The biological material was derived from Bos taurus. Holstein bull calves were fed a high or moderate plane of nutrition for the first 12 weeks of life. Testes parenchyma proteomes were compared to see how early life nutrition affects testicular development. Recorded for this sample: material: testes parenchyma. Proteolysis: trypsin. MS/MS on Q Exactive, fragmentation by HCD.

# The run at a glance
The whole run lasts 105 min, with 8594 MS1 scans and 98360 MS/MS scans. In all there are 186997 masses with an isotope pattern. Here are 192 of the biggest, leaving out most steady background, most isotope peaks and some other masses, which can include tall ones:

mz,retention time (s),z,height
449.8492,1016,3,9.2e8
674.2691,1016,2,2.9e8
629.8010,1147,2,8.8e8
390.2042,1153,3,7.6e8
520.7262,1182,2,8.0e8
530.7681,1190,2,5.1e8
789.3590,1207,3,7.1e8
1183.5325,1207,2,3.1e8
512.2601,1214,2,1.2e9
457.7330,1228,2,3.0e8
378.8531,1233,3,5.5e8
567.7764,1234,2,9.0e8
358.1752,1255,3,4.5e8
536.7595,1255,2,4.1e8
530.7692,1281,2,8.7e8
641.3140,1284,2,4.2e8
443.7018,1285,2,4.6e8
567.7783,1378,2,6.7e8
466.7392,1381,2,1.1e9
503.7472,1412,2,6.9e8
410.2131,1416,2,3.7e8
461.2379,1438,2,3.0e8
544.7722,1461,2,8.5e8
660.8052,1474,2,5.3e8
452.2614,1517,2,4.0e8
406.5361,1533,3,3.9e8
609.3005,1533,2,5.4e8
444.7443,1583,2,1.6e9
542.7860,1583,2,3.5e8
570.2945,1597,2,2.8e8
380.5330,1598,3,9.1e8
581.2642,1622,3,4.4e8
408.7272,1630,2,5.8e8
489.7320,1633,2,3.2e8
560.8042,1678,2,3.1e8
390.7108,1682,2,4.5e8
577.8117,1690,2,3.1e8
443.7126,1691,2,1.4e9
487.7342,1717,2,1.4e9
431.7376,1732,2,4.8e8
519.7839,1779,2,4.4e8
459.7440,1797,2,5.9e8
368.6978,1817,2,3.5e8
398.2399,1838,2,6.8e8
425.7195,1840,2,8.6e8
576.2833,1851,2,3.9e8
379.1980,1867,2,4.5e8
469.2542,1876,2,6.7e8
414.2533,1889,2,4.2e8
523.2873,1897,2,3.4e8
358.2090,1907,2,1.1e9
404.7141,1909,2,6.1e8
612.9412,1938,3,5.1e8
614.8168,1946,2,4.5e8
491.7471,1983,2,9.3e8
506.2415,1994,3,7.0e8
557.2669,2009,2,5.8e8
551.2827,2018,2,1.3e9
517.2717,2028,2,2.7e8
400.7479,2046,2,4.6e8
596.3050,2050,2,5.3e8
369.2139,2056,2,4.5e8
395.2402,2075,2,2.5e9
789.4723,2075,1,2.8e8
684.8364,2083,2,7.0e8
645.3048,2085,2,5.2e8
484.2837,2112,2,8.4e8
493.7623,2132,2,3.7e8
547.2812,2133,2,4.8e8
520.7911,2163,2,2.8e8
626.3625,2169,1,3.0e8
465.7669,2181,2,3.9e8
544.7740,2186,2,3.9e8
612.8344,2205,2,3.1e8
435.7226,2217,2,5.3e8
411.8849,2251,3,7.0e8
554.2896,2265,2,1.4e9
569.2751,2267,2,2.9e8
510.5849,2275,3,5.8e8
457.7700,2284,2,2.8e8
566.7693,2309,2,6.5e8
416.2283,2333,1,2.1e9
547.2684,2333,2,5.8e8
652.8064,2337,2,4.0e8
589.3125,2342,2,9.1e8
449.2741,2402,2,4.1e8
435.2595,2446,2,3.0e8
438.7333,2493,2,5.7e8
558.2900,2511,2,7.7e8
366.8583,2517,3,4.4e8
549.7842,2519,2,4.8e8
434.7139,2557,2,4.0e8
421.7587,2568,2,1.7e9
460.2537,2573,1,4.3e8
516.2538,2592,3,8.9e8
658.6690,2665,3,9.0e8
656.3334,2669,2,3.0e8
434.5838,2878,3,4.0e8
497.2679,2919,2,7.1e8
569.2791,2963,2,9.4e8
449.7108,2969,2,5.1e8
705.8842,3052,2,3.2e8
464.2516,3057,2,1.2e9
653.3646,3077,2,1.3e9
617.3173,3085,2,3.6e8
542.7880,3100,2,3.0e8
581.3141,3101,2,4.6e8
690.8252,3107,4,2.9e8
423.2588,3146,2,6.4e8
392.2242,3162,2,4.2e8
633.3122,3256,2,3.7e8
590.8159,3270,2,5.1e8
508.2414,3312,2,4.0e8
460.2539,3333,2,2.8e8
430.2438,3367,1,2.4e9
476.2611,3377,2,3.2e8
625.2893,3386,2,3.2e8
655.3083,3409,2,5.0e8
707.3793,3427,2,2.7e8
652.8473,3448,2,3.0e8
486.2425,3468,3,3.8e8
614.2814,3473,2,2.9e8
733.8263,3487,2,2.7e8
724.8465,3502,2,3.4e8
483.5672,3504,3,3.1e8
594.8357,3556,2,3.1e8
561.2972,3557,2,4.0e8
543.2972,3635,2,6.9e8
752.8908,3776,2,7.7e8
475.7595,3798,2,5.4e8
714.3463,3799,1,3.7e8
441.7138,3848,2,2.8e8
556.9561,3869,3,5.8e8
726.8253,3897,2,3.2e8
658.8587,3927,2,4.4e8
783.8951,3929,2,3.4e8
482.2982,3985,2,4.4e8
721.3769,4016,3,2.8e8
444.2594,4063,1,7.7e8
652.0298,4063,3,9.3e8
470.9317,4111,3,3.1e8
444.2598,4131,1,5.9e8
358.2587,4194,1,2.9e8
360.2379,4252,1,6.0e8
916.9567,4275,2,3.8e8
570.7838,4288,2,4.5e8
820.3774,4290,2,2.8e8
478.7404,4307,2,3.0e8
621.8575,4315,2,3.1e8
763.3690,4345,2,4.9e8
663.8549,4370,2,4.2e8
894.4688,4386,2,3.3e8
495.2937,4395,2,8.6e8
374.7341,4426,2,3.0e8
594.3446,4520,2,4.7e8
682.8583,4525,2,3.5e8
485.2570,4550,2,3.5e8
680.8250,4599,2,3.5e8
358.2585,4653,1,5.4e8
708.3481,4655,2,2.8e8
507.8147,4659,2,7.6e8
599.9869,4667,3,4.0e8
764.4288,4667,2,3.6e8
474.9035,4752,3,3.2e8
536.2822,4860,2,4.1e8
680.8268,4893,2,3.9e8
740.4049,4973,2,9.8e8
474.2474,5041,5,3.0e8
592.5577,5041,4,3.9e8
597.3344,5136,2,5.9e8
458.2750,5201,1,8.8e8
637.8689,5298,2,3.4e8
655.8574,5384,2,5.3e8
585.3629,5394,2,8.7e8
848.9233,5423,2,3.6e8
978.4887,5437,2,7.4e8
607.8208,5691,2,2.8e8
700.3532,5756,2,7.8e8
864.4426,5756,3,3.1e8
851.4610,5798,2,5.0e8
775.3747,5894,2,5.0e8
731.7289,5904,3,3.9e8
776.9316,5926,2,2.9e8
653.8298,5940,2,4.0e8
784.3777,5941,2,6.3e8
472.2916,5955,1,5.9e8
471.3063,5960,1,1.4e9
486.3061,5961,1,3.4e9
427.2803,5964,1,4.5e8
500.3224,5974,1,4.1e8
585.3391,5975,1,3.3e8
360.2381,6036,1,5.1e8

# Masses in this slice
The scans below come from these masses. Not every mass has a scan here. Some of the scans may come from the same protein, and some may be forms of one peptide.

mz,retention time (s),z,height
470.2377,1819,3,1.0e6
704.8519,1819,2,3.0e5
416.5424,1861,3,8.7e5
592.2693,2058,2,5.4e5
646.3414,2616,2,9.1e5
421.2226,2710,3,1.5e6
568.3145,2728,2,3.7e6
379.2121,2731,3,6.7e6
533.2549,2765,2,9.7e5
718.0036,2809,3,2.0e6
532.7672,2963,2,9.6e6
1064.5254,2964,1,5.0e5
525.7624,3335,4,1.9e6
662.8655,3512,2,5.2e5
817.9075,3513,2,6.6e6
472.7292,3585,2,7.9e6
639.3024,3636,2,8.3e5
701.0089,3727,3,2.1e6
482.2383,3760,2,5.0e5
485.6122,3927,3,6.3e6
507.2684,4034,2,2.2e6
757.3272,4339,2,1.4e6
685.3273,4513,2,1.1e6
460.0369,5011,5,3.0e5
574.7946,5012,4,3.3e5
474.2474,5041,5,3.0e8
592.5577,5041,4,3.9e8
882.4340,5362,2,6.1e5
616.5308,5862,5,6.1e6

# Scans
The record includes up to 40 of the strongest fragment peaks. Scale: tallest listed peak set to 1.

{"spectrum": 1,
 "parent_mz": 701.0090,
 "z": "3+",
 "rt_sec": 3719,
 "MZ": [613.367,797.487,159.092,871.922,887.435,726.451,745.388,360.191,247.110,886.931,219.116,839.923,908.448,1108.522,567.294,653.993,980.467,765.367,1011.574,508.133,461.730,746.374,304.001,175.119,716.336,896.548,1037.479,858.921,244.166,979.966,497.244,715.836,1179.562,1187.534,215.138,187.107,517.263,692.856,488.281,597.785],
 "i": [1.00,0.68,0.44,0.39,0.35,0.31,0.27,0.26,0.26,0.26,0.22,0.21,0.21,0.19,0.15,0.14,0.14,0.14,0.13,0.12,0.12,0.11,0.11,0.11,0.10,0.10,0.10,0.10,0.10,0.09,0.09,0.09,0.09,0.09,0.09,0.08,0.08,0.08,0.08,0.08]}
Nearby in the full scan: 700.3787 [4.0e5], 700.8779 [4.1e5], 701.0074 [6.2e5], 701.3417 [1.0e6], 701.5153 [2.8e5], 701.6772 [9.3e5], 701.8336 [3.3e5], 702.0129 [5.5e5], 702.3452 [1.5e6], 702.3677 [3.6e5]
Peptide call: AAWGK[+58.0055]VGGHAAEYGAEALER (favoured)
Protein: Hemoglobin subunit alpha (HBA, P01966) (or a close relative), if the peptide is right
Labelled peaks: 159.092 [W immonium] | 887.435 [y17^2 M+1] | 745.388 [y7] | 886.931 [y17^2] | 908.448 [y8] | 1108.522 [y10] | 980.467 [y18^2 M+1] | 765.367 [y15^2] | 461.730 [b9^2] | 175.119 [y1] | 716.336 [y14^2 M+1] | 1037.479 [y9] | 979.966 [y18^2] | 497.244 [b10^2] | 715.836 [y14^2] | 1179.562 [y11] | 488.281 [y4]

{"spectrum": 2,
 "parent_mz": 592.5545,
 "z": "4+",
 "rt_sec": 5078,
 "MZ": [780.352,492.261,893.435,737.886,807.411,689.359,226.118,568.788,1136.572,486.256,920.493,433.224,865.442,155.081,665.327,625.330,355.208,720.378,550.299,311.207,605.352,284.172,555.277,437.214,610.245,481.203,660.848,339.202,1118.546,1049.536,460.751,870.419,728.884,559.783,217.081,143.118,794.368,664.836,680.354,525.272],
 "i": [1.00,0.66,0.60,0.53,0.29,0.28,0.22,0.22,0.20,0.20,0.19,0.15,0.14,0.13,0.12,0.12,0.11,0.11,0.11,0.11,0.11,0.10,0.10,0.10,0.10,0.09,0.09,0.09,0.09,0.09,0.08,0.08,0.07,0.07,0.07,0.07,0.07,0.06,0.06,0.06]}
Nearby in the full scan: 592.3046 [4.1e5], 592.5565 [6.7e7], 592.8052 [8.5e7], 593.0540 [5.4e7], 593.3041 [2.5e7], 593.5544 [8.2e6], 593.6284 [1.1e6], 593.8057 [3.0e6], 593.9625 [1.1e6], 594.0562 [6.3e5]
Peptide call: AVEHLDDLPGALSELSDLHAHK (secure)
Protein: Hemoglobin subunit alpha (HBA, P01966) (or a close relative)
Labelled peaks: 780.352 [b7] | 893.435 [b8] | 737.886 [y14^2] | 807.411 [y7] | 689.359 [y13^2] | 226.118 [int. PGA] | 568.788 [y10^2] | 1136.572 [y10] | 920.493 [y8] | 865.442 [a8] | 155.081 [int. PG] | 665.327 [b6] | 625.330 [y11^2] | 355.208 [y3] | 720.378 [y6] | 550.299 [b5] | 605.352 [y5] | 284.172 [y2] | 555.277 [int. PGALSE] | 437.214 [b4] | 481.203 [int. HLDD] | 660.848 [y12^2] | 339.202 [int. LPGA] | 1118.546 [b11] | 1049.536 [y9] | 460.751 [y8^2] | 728.884 [y14-H2O^2] | 559.783 [b11^2] | 217.081 [int. SE] | 143.118 [a2] | 680.354 [y13-H2O^2] | 525.272 [y9^2]

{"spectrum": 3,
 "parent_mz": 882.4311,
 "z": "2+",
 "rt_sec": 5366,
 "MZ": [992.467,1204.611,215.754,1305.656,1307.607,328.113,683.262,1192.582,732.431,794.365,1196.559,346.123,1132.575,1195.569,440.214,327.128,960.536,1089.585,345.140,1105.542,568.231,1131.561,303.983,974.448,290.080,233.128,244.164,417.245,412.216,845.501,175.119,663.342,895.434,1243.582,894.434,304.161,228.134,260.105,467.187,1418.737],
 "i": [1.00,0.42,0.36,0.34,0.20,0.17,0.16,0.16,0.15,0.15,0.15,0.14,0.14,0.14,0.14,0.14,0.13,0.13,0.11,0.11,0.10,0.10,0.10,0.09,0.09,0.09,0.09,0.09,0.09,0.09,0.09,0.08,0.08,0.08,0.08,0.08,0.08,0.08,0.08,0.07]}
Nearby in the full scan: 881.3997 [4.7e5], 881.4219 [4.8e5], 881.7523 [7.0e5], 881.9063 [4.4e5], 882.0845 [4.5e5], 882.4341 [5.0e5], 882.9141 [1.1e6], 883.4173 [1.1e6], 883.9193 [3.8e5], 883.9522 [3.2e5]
Peptide call: ESELTDEDITTLLER (secure)
Protein: SWI/SNF related, matrix associated, actin dependent regulator of chromatin, subfamily a, member 1 (SMARCA1, A0AAA9T5D6)
Labelled peaks: 1204.611 [y10] | 1305.656 [y11] | 328.113 [b3-H2O] | 732.431 [y6] | 346.123 [b3] | 960.536 [y8] | 1089.585 [y9] | 417.245 [y3] | 845.501 [y7] | 175.119 [y1] | 304.161 [y2] | 1418.737 [y12]

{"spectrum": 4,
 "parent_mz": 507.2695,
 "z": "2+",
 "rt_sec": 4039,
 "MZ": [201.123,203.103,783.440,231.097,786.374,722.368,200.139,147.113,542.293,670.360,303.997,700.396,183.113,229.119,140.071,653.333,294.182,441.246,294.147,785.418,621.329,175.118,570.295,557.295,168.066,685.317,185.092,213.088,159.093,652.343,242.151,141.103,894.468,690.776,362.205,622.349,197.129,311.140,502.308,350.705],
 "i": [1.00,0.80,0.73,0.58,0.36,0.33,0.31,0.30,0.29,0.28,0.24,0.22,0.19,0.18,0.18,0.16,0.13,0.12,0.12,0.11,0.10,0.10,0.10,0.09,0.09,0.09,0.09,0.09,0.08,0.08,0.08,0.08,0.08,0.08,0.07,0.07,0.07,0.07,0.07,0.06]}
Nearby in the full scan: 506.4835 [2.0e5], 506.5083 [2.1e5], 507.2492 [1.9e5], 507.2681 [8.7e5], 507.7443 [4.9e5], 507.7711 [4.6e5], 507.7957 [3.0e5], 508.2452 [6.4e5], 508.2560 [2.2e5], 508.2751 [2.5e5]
Peptide call: TEIQTFFK (secure)
Protein: ADP-ribosylation factor GTPase-activating protein 2 (ARFGAP2, A1L520)
Labelled peaks: 203.103 [a2] | 783.440 [y6] | 231.097 [b2] | 147.113 [y1] | 542.293 [y4] | 670.360 [y5] | 653.333 [y5-NH3] | 294.182 [y2] | 441.246 [y3] | 213.088 [b2-H2O] | 652.343 [y5-H2O] | 242.151 [int. IQ] | 894.468 [y7-H2O]

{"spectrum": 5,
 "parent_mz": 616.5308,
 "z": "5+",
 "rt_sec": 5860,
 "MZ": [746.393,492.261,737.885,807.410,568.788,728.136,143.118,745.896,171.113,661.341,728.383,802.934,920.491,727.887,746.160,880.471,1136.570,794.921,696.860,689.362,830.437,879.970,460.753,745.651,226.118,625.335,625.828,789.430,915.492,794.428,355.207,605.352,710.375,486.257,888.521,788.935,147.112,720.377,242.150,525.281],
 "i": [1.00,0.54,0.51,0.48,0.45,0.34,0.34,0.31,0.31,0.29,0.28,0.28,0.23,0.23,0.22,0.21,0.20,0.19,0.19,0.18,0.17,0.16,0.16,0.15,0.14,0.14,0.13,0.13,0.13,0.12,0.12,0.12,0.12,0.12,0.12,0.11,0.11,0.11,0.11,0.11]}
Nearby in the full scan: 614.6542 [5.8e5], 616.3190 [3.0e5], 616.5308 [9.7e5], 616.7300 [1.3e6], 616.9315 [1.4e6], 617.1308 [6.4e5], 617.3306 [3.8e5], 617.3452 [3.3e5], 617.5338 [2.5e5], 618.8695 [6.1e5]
Compared with scan 2, this peptide measures about 711.43 Da heavier. The peaks in common include that scan's y7, y8, y8^2, y10, y10^2, y11^2, y13^2 and y14^2. Moved by the same mass, divided by the ion's charge: that scan's b11^2 to 915.492 (b18^2 here).
Peptide call: VAAALTK[+57.0215]AVEHLDDLPGALSELSDLHAHK (uncertain); else VAAALTKAVEH[+57.0215]LDDLPGALSELSDLHAHK (outside chance)
Protein: Hemoglobin subunit alpha (HBA, P01966) (or a close relative), if the peptide is right
Labelled peaks (top candidate): 746.393 [b14^2] | 737.885 [y14^2] | 807.410 [y7] | 568.788 [y10^2] | 143.118 [a2] | 171.113 [b2] | 802.934 [b15^2] | 920.491 [y8] | 880.471 [b17^2 M+1] | 1136.570 [y10] | 689.362 [y13^2] | 879.970 [b17^2] | 460.753 [y8^2] | 226.118 [int. PGA] | 625.335 [y11^2] | 915.492 [b18^2] | 794.428 [y15^2] | 355.207 [y3] | 605.352 [y5] | 147.112 [y1] | 720.377 [y6] | 242.150 [b3]

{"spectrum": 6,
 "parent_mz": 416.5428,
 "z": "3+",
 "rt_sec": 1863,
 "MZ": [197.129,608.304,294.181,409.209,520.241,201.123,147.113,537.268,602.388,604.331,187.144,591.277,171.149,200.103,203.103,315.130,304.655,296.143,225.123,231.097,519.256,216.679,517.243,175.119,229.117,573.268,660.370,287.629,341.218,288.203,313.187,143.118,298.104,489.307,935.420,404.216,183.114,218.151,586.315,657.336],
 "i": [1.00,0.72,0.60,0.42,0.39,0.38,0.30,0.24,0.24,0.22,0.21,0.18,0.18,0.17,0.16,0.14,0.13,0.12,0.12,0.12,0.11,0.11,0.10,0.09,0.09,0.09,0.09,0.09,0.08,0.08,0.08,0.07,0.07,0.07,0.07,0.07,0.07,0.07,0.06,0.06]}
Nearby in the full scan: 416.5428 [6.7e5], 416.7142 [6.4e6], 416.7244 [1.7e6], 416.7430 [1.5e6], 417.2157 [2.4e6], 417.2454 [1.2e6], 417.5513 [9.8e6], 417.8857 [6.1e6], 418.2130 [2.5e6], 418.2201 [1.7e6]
Peptide call: TIDEELERDK (probable)
Protein: Thioredoxin-related transmembrane protein 2 (TMX2, Q2TBU2)
Labelled peaks: 197.129 [b2-H2O] | 147.113 [y1] | 187.144 [a2] | 517.243 [y8^2] | 660.370 [y5]

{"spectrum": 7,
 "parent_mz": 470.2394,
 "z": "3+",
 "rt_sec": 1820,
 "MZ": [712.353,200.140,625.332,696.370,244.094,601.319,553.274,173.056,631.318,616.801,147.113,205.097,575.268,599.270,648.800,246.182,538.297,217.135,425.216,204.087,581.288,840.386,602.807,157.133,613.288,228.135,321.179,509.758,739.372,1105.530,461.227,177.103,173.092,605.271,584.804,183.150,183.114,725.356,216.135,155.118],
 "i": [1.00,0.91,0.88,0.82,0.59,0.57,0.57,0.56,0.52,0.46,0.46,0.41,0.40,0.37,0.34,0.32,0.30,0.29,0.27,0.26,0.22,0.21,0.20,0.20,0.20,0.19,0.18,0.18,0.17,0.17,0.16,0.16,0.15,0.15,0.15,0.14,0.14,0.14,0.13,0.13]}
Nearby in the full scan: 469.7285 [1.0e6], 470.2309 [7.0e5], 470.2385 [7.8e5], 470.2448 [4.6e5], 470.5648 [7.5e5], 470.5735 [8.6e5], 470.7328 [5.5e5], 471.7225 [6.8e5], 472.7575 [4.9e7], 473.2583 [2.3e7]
Peptide call: FGVSSDSKPEEVK (probable)
Protein: Nuclear pore complex protein Nup153 (NUP153, A0A3Q1MAS6)
Labelled peaks: 601.319 [y5] | 553.274 [y10^2] | 631.318 [y12^2] | 147.113 [y1] | 205.097 [b2] | 246.182 [y2] | 602.807 [y11^2] | 509.758 [y9^2] | 1105.530 [y10] | 177.103 [a2]

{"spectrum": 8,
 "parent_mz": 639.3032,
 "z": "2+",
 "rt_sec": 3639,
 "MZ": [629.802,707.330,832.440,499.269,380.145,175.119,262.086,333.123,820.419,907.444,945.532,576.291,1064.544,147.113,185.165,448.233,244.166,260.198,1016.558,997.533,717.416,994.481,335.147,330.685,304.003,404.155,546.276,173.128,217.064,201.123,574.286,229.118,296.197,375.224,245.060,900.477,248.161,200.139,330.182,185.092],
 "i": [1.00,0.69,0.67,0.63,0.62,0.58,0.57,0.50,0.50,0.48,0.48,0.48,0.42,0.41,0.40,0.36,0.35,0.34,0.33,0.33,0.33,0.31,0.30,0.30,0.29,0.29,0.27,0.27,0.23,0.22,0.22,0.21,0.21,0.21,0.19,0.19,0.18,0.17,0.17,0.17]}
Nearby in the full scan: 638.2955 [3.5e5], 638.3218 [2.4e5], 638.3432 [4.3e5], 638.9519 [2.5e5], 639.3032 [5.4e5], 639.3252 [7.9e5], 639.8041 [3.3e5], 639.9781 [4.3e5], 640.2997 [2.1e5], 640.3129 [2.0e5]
Peptide call: EGPSSLMQLC[+57.0215]R (secure)
Protein: Ankyrin repeat and SOCS box containing 9 (ASB9, E1BKE5)
Labelled peaks: 707.330 [y5] | 175.119 [y1] | 820.419 [y6] | 907.444 [y7] | 576.291 [y4] | 448.233 [y3] | 994.481 [y8] | 335.147 [y2] | 546.276 [y9^2]
Likely interfering peptide: M[+15.9949]NALDLNLETK, 2+, precursor 639.33. Ions: 147.113 [y1] | 248.161 [y2] | 262.086 [b2] | 333.123 [b3] | 717.416 [y6] | 832.440 [y7] | 1016.558 [y9]

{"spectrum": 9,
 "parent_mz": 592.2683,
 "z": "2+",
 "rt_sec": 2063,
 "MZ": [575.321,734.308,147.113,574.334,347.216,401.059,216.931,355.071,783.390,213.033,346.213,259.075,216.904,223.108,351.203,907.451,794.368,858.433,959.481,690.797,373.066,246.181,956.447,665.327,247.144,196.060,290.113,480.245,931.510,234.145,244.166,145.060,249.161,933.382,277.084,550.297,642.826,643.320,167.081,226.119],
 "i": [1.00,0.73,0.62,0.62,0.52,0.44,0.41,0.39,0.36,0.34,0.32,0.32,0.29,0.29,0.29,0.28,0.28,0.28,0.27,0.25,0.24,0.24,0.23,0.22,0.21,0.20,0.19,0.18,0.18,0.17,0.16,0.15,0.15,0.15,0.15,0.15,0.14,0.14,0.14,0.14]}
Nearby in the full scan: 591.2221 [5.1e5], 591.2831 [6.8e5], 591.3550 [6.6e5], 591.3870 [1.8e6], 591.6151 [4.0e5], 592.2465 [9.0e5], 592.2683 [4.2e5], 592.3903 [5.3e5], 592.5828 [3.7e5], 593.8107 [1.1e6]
Peptide call: EM[+15.9949]IEDAGFQK (secure)
Protein: 2-methoxy-6-polyprenyl-1,4-benzoquinol methylase, mitochondrial (COQ5, Q0P5A2)
Labelled peaks: 147.113 [y1] | 259.075 [b2-H2O] | 907.451 [y8] | 794.368 [y7] | 665.327 [y6] | 277.084 [b2] | 550.297 [y5]

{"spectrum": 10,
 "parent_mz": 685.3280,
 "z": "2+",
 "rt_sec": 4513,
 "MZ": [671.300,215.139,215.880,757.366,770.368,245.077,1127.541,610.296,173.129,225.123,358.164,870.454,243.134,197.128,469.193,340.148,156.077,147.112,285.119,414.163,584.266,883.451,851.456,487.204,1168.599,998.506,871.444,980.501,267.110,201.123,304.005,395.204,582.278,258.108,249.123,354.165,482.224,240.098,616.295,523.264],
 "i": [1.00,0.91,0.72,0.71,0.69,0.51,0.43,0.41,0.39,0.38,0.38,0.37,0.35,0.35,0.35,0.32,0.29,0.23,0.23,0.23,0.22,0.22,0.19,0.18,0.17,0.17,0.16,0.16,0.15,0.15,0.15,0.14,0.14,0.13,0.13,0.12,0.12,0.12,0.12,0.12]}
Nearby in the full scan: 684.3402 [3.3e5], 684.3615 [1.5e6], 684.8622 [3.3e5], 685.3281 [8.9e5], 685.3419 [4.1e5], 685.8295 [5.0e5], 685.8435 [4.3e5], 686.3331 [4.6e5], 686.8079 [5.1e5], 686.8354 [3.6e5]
Peptide call: none found

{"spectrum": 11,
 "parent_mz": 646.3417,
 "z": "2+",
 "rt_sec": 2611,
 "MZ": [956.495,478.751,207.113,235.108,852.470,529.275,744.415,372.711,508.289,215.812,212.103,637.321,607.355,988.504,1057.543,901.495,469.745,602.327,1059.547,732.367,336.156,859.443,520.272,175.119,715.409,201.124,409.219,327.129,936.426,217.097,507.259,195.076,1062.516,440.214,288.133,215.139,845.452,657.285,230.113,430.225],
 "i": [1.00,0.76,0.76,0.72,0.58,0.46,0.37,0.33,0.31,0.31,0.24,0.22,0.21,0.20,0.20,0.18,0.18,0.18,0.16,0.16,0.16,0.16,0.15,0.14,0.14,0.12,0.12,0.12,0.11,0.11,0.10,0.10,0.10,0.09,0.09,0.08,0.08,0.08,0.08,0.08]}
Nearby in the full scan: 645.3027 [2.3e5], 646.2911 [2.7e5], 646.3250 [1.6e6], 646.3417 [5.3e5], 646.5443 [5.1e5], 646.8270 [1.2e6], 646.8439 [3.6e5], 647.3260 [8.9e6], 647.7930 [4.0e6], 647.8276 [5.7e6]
Peptide call: NPDIPNPAVAQR (probable)
Protein: SWI/SNF related, matrix associated, actin dependent regulator of chromatin, subfamily a, member 1 (SMARCA1, A0AAA9T5D6)
Labelled peaks: 852.470 [y8] | 212.103 [b2] | 175.119 [y1] | 327.129 [b3] | 195.076 [b2-NH3] | 440.214 [b4]
Likely interfering peptide: FSASGELGNGNIK, 2+, precursor 647.33. Ions: 235.108 [b2] | 602.327 [y6] | 715.409 [y7] | 988.504 [y10] | 1059.547 [y11]

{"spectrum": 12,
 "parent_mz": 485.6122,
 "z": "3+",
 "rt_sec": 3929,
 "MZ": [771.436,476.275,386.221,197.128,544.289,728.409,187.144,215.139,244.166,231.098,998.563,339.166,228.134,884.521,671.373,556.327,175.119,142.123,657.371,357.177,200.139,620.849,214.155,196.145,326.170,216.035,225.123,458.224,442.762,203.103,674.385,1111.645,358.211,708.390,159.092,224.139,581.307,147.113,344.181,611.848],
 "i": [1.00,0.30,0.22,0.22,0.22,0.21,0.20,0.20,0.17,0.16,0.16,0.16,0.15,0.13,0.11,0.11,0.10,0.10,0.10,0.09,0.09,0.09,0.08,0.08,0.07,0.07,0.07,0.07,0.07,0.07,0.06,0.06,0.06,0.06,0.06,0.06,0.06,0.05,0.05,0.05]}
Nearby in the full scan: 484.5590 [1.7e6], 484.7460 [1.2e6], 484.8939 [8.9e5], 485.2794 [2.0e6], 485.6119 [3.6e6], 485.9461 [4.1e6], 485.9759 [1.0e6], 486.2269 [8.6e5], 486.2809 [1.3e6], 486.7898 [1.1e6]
Peptide call: ITELNLPEELKR (secure)
Protein: Ankyrin repeat and SOCS box containing 9 (ASB9, E1BKE5)
Labelled peaks: 771.436 [y6] | 386.221 [y6^2] | 197.128 [b2-H2O] | 187.144 [a2] | 215.139 [b2] | 231.098 [int. TE] | 998.563 [y8] | 339.166 [int. ELN-H2O] | 228.134 [int. LN] | 884.521 [y7] | 671.373 [y11^2] | 556.327 [y9^2] | 175.119 [y1] | 357.177 [int. ELN] | 200.139 [y3-NH3^2] | 620.849 [y10^2] | 326.170 [b3-H2O] | 458.224 [int. TELN] | 442.762 [y7^2] | 203.103 [int. TE-CO] | 674.385 [y5] | 1111.645 [y9] | 344.181 [b3] | 611.848 [y10-H2O^2]
Likely interfering peptide: QLALWNPK, 2+, precursor 485.28. Ions: 147.113 [y1] | 244.166 [y2] | 358.211 [y3] | 544.289 [y4] | 657.371 [y5] | 728.409 [y6]

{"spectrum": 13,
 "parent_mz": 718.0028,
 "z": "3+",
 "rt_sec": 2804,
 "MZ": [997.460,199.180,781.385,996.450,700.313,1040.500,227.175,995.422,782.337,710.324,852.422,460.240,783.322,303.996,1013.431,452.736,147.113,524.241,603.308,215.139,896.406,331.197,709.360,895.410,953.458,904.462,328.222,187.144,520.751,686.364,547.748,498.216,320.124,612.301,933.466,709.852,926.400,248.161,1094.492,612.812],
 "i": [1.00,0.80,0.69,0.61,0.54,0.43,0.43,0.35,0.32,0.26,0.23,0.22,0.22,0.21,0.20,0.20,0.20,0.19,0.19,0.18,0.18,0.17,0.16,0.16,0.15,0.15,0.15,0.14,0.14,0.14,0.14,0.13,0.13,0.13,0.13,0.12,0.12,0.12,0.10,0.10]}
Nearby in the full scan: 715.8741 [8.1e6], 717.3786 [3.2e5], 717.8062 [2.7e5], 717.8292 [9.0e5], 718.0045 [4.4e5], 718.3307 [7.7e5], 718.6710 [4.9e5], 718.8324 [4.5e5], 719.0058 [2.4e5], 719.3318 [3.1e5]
Peptide call: HGTDLWTDSVSTAPSHSPEK (secure)
Protein: ADP-ribosylation factor GTPase-activating protein 2 (ARFGAP2, A1L520)
Labelled peaks: 781.385 [y7] | 1040.500 [y10] | 995.422 [b9-H2O] | 710.324 [b6] | 852.422 [y8] | 460.240 [y4] | 1013.431 [b9] | 147.113 [y1] | 524.241 [b5] | 953.458 [y9] | 520.751 [y10^2] | 547.748 [b10-H2O^2] | 498.216 [b9-H2O^2] | 926.400 [b8] | 1094.492 [b10-H2O]

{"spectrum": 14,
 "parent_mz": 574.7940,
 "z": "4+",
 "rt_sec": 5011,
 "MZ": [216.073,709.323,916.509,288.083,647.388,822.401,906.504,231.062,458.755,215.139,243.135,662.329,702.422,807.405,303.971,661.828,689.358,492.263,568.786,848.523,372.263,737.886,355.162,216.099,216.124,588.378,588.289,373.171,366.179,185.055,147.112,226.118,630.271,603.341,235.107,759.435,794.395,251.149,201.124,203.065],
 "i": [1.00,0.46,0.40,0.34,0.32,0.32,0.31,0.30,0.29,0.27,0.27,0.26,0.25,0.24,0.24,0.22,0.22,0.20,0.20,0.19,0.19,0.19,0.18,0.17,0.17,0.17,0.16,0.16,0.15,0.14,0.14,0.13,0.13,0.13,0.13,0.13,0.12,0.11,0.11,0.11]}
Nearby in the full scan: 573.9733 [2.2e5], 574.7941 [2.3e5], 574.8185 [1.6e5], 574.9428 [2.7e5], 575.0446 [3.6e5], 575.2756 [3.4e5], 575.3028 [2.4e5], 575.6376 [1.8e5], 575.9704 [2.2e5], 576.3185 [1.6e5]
Relative to scan 2, the neutral mass is about 71.04 Da lighter. Recurring here: scan 2's y7, y10^2, y13^2 and y14^2. Moved by the same mass: scan 2's b4 to 366.179 (b3 here), b7 to 709.323 (b6 here), b8 to 822.401 (b7 here).
Peptide call: VEHLDDLPGALSELSDLHAHK (probable)
Protein: Hemoglobin subunit alpha (HBA, P01966) (or a close relative)
Labelled peaks: 709.323 [b6] | 822.401 [b7] | 807.405 [y7] | 689.358 [y13^2] | 492.263 [y4] | 568.786 [y10^2] | 737.886 [y14^2] | 355.162 [b6^2] | 366.179 [b3] | 147.112 [y1] | 226.118 [int. PGA] | 201.124 [a2]

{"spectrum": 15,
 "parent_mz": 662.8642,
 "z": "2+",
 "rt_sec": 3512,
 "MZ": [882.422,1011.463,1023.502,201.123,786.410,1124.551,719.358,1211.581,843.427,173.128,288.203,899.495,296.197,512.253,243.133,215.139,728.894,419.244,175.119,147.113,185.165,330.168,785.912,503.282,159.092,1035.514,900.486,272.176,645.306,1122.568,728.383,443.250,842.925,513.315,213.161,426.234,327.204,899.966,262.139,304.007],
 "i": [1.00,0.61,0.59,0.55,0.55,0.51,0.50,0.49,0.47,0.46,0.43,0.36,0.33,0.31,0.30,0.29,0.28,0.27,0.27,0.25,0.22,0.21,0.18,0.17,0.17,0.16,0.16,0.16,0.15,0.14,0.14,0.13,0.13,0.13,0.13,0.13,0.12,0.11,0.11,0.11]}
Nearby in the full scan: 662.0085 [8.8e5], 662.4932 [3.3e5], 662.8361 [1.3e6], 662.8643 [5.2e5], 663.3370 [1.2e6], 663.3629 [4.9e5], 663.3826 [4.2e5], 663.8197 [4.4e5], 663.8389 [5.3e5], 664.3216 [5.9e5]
Peptide call: SPLQLGSEPLQR (favoured); else SLPQLGSEPLQR (outside chance)
Protein: Bromodomain and PHD finger containing 3 (BRPF3, E1B8Z0), if the peptide is right
Labelled peaks (top candidate): 786.410 [y7] | 899.495 [y8] | 175.119 [y1] | 513.315 [y4] | 426.234 [b4]

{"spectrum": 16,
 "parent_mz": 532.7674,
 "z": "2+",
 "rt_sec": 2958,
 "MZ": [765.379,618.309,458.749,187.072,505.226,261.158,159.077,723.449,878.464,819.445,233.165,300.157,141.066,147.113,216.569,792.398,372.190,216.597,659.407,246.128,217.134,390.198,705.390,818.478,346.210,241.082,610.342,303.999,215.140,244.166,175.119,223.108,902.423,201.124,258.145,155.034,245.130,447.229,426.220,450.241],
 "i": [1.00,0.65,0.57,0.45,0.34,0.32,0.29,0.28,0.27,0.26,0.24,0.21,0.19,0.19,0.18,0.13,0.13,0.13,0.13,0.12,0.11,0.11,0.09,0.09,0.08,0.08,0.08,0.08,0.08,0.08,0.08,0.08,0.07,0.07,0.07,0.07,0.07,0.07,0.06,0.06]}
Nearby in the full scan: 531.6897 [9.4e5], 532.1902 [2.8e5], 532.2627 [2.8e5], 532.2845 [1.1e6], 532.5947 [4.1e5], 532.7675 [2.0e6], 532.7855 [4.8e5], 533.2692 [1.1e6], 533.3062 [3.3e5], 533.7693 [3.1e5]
Peptide call: GEIFLDENK (secure)
Protein: Peroxiredoxin-like 2A (PRXL2A, Q3ZBK2)
Labelled peaks: 765.379 [y6] | 618.309 [y5] | 187.072 [b2] | 505.226 [y4] | 261.158 [y2] | 159.077 [a2] | 878.464 [y7] | 300.157 [b3] | 147.113 [y1] | 372.190 [y3-H2O] | 390.198 [y3] | 447.229 [b4]

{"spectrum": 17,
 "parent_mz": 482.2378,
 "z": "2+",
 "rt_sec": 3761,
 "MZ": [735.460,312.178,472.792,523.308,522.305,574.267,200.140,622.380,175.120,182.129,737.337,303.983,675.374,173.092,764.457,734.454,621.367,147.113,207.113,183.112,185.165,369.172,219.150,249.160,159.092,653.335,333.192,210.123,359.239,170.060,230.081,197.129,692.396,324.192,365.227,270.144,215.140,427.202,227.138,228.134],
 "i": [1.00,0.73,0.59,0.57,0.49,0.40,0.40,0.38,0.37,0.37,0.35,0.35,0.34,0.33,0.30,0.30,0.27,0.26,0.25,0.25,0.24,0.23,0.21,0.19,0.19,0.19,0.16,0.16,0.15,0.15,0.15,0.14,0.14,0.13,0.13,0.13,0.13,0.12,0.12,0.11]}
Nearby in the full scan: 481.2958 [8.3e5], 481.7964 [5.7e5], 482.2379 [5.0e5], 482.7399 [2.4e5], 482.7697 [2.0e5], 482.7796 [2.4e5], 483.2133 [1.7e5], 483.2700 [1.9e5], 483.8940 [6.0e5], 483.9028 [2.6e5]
Peptide call: [+42.0106]-ALYFDHR (secure)
Protein: Intraflagellar transport protein 140 homolog (IFT140, E1B860)
Labelled peaks: 312.178 [y2] | 574.267 [y4] | 175.120 [y1] | 737.337 [y5] | 369.172 [y5^2] | 427.202 [y3] | 227.138 [b2]

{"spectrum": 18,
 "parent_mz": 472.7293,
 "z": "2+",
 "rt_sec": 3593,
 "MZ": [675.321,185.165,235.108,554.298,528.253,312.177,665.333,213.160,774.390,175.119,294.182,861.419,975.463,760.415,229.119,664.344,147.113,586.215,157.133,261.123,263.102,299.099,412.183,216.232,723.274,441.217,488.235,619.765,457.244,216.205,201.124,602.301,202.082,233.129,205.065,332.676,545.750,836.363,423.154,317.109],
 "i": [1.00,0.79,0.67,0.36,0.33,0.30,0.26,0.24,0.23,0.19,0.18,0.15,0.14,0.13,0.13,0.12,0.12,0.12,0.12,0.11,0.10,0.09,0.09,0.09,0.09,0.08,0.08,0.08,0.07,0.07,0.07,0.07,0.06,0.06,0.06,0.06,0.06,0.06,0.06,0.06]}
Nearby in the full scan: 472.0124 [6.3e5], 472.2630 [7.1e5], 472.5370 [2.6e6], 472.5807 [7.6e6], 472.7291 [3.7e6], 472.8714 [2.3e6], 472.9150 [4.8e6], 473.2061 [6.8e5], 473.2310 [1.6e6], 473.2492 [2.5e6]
Peptide call: DFQPYFK (secure)
Protein: Peroxiredoxin-like 2A (PRXL2A, Q3ZBK2)
Labelled peaks: 235.108 [a2] | 554.298 [y4] | 665.333 [y5-NH3] | 294.182 [y2] | 147.113 [y1] | 263.102 [b2] | 457.244 [y3]
Likely interfering peptide: IVLDNSVFSEHR, 3+, precursor 472.58. Ions: 175.119 [y1] | 213.160 [b2] | 312.177 [y2] | 528.253 [y4] | 675.321 [y5] | 774.390 [y6] | 861.419 [y7] | 975.463 [y8]

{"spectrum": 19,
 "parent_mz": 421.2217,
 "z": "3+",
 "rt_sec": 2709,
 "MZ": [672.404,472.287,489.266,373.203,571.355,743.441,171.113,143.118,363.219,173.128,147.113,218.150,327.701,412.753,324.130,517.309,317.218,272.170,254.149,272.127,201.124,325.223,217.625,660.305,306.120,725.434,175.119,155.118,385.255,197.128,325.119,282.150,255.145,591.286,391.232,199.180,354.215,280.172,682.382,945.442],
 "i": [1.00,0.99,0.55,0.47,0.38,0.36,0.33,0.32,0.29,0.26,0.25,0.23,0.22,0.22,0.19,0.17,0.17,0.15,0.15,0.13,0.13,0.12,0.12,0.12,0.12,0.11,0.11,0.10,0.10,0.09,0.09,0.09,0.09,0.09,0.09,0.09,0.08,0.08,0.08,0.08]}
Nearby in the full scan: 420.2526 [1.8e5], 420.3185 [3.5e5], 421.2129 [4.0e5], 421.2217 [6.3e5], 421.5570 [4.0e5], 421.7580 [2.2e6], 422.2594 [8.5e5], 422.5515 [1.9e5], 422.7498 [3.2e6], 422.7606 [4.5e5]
Peptide call: GEHPGLS[-18.0106]IGDVAK (probable)
Protein: High mobility group protein B1 (HMGB1, P10103)
Labelled peaks: 489.266 [y5] | 147.113 [y1] | 218.150 [y2] | 324.130 [b3] | 317.218 [y3] | 201.124 [y2-NH3] | 660.305 [b7] | 306.120 [b3-H2O] | 591.286 [b6] | 945.442 [b10]

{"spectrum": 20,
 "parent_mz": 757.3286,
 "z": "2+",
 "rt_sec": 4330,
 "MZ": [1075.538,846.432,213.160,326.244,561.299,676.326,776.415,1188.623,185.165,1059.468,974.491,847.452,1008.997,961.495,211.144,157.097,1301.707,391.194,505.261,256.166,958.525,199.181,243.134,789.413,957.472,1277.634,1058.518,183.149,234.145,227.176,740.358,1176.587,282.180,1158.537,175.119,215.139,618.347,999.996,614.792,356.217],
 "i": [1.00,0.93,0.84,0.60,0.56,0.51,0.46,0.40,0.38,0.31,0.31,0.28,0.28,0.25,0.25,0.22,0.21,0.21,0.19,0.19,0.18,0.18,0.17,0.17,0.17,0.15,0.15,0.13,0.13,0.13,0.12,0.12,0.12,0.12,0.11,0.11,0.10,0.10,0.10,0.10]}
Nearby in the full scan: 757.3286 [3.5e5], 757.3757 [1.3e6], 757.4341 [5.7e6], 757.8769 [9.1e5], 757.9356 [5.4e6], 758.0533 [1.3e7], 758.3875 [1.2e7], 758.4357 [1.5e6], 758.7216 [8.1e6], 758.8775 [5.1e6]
Peptide call: no confident match

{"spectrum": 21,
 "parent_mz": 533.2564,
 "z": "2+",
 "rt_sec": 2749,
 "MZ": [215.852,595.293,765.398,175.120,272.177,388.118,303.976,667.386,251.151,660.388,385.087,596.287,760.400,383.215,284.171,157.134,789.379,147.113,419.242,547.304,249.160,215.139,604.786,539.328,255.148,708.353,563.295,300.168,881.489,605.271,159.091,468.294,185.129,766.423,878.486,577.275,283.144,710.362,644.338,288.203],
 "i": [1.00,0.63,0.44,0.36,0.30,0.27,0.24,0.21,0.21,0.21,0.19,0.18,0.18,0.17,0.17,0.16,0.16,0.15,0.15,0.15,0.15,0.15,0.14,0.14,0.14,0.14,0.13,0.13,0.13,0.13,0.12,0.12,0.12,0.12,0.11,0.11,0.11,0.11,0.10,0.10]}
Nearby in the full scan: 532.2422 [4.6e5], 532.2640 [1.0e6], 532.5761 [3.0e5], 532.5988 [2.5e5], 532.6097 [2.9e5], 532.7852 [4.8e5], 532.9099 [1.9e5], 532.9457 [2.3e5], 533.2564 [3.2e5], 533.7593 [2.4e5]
Peptide call: EEM[+15.9949]LQMIR (secure)
Protein: SWI/SNF related, matrix associated, actin dependent regulator of chromatin, subfamily a, member 1 (SMARCA1, A0AAA9T5D6)
Labelled peaks: 175.120 [y1] | 388.118 [b3-H2O] | 660.388 [y5] | 419.242 [y3] | 547.304 [y4] | 288.203 [y2]

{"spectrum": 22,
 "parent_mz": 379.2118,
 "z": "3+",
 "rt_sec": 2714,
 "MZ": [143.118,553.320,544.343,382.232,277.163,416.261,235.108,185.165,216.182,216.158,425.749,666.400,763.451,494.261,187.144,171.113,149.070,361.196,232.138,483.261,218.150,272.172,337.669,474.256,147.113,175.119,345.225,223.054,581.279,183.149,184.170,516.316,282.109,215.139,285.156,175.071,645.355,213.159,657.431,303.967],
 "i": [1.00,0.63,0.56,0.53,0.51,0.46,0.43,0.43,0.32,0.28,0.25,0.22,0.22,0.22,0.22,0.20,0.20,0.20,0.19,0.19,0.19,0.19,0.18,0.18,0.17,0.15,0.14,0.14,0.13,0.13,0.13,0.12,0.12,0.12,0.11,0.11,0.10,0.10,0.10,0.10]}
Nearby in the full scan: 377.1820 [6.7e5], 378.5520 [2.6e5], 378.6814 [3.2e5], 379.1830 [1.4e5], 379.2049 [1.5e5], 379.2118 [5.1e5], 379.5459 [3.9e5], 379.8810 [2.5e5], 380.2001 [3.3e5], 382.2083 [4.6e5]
Peptide call: GLDSPLHAVAR (secure)
Protein: Ankyrin repeat and SOCS box containing 9 (ASB9, E1BKE5)
Labelled peaks: 143.118 [a2] | 553.320 [y5] | 382.232 [y7^2] | 277.163 [y5^2] | 416.261 [y4] | 425.749 [y8^2] | 666.400 [y6] | 763.451 [y7] | 171.113 [b2] | 483.261 [y9^2] | 474.256 [y9-H2O^2] | 175.119 [y1] | 345.225 [y3]

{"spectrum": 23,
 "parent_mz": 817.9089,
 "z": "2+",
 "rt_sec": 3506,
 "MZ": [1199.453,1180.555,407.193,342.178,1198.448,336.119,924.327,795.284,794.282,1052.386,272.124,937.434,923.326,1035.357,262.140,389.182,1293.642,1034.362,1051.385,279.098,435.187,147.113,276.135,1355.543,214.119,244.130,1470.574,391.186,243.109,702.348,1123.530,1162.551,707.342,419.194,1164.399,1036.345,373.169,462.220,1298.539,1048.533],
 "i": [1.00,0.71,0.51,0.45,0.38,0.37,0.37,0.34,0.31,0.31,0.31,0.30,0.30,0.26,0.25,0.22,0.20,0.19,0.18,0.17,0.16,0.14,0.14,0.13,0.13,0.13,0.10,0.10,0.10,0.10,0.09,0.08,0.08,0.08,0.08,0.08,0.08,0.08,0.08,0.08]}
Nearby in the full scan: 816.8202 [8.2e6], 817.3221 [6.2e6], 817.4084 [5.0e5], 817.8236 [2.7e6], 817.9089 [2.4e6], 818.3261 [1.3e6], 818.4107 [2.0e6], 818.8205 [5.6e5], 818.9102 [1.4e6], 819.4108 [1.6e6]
Peptide call: VNQIGSVTESLQ[+0.9840]AC[+57.0215]K (favoured); else VNQIGSVTESIQ[+0.9840]AC[+57.0215]K (outside chance)
Protein: Alpha-enolase (ENO1, Q9XSJ4) (or a close relative)
Labelled peaks (top candidate): 1180.555 [y11] | 342.178 [b3] | 937.434 [y8] | 1293.642 [y12] | 147.113 [y1] | 214.119 [b2] | 244.130 [int. GSV] | 702.348 [y13-H2O^2] | 1123.530 [y10] | 1162.551 [y11-H2O] | 707.342 [y6]

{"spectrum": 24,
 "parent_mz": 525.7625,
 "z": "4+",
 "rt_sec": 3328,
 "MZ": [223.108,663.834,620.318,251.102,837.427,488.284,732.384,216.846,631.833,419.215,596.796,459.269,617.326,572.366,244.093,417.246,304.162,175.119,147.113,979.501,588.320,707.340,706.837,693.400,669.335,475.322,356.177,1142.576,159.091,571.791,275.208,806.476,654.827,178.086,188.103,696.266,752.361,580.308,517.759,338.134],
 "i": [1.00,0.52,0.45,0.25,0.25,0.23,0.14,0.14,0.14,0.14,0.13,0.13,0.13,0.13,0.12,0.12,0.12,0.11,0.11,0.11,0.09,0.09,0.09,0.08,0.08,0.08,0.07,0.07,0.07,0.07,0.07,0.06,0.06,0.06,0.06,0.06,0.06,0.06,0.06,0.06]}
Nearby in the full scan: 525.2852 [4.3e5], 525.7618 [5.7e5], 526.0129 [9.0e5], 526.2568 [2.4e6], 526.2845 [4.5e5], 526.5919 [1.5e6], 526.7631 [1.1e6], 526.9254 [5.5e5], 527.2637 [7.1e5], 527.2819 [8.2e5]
Peptide call: AAWGK[+57.0215]VGGHAAEYGAEALER (outside chance)
Protein: Hemoglobin subunit alpha (HBA, P01966) (or a close relative), if the peptide is right
Labelled peaks: 488.284 [y4] | 596.796 [b12^2] | 617.326 [y5] | 417.246 [y3] | 304.162 [y2] | 175.119 [y1] | 707.340 [b14^2 M+1] | 706.837 [b14^2] | 159.091 [W immonium]

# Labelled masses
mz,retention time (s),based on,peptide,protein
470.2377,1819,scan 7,FGVSSDSKPEEVK,NUP153
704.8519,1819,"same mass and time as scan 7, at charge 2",FGVSSDSKPEEVK,NUP153
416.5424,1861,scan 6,TIDEELERDK,TMX2
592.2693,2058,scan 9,EM[+15.9949]IEDAGFQK,COQ5
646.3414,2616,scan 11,NPDIPNPAVAQR,SMARCA1
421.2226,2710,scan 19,GEHPGLS[-18.0106]IGDVAK,HMGB1
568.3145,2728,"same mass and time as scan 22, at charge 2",GLDSPLHAVAR,ASB9
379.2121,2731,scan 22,GLDSPLHAVAR,ASB9
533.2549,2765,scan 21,EEM[+15.9949]LQMIR,SMARCA1
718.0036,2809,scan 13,HGTDLWTDSVSTAPSHSPEK,ARFGAP2
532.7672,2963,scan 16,GEIFLDENK,PRXL2A
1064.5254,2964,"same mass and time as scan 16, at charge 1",GEIFLDENK,PRXL2A
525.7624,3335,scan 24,AAWGK[+57.0215]VGGHAAEYGAEALER (only a guess),"HBA (or a close relative), if the peptide is right"
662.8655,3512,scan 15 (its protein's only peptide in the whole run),SPLQLGSEPLQR (uncertain),"BRPF3, if the peptide is right (rests on one peptide)"
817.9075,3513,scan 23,VNQIGSVTESLQ[+0.9840]AC[+57.0215]K (I or L uncertain),ENO1 (or a close relative)
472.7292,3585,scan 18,DFQPYFK,PRXL2A
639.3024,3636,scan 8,EGPSSLMQLC[+57.0215]R,ASB9
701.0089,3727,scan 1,AAWGK[+58.0055]VGGHAAEYGAEALER (uncertain),"HBA (or a close relative), if the peptide is right"
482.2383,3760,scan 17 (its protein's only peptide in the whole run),[+42.0106]-ALYFDHR,IFT140 (rests on one peptide)
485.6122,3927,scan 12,ITELNLPEELKR,ASB9
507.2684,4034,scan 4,TEIQTFFK,ARFGAP2
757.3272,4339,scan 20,unlabelled,-
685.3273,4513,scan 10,unlabelled,-
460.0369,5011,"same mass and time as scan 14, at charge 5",VEHLDDLPGALSELSDLHAHK,HBA (or a close relative)
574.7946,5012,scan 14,VEHLDDLPGALSELSDLHAHK,HBA (or a close relative)
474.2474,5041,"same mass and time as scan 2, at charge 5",AVEHLDDLPGALSELSDLHAHK,HBA (or a close relative)
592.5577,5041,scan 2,AVEHLDDLPGALSELSDLHAHK,HBA (or a close relative)
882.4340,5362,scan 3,ESELTDEDITTLLER,SMARCA1
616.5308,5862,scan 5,VAAALTK[+57.0215]AVEHLDDLPGALSELSDLHAHK (uncertain),"HBA (or a close relative), if the peptide is right"

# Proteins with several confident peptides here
- Scans 2 and 14: 2 peptides of Hemoglobin subunit alpha (HBA, P01966). These scans cover residues 70-91 of its 142 residues. Scans 1, 5 and 24 may belong here too.
- Scans 3, 11 and 21: 3 peptides of SWI/SNF related, matrix associated, actin dependent regulator of chromatin, subfamily a, member 1 (SMARCA1, A0AAA9T5D6). These scans cover residues 719-726, 737-751 and 874-885 of its 1126 residues.
- Scans 4 and 13: 2 peptides of ADP-ribosylation factor GTPase-activating protein 2 (ARFGAP2, A1L520). These scans cover residues 8-15 and 129-148 of its 520 residues.
- Scans 8, 12 and 22: 3 peptides of Ankyrin repeat and SOCS box containing 9 (ASB9, E1BKE5). These scans cover residues 192-202, 246-256 and 271-282 of its 287 residues.
- Scans 16 and 18: 2 peptides of Peroxiredoxin-like 2A (PRXL2A, Q3ZBK2). These scans cover residues 112-127 of its 218 residues.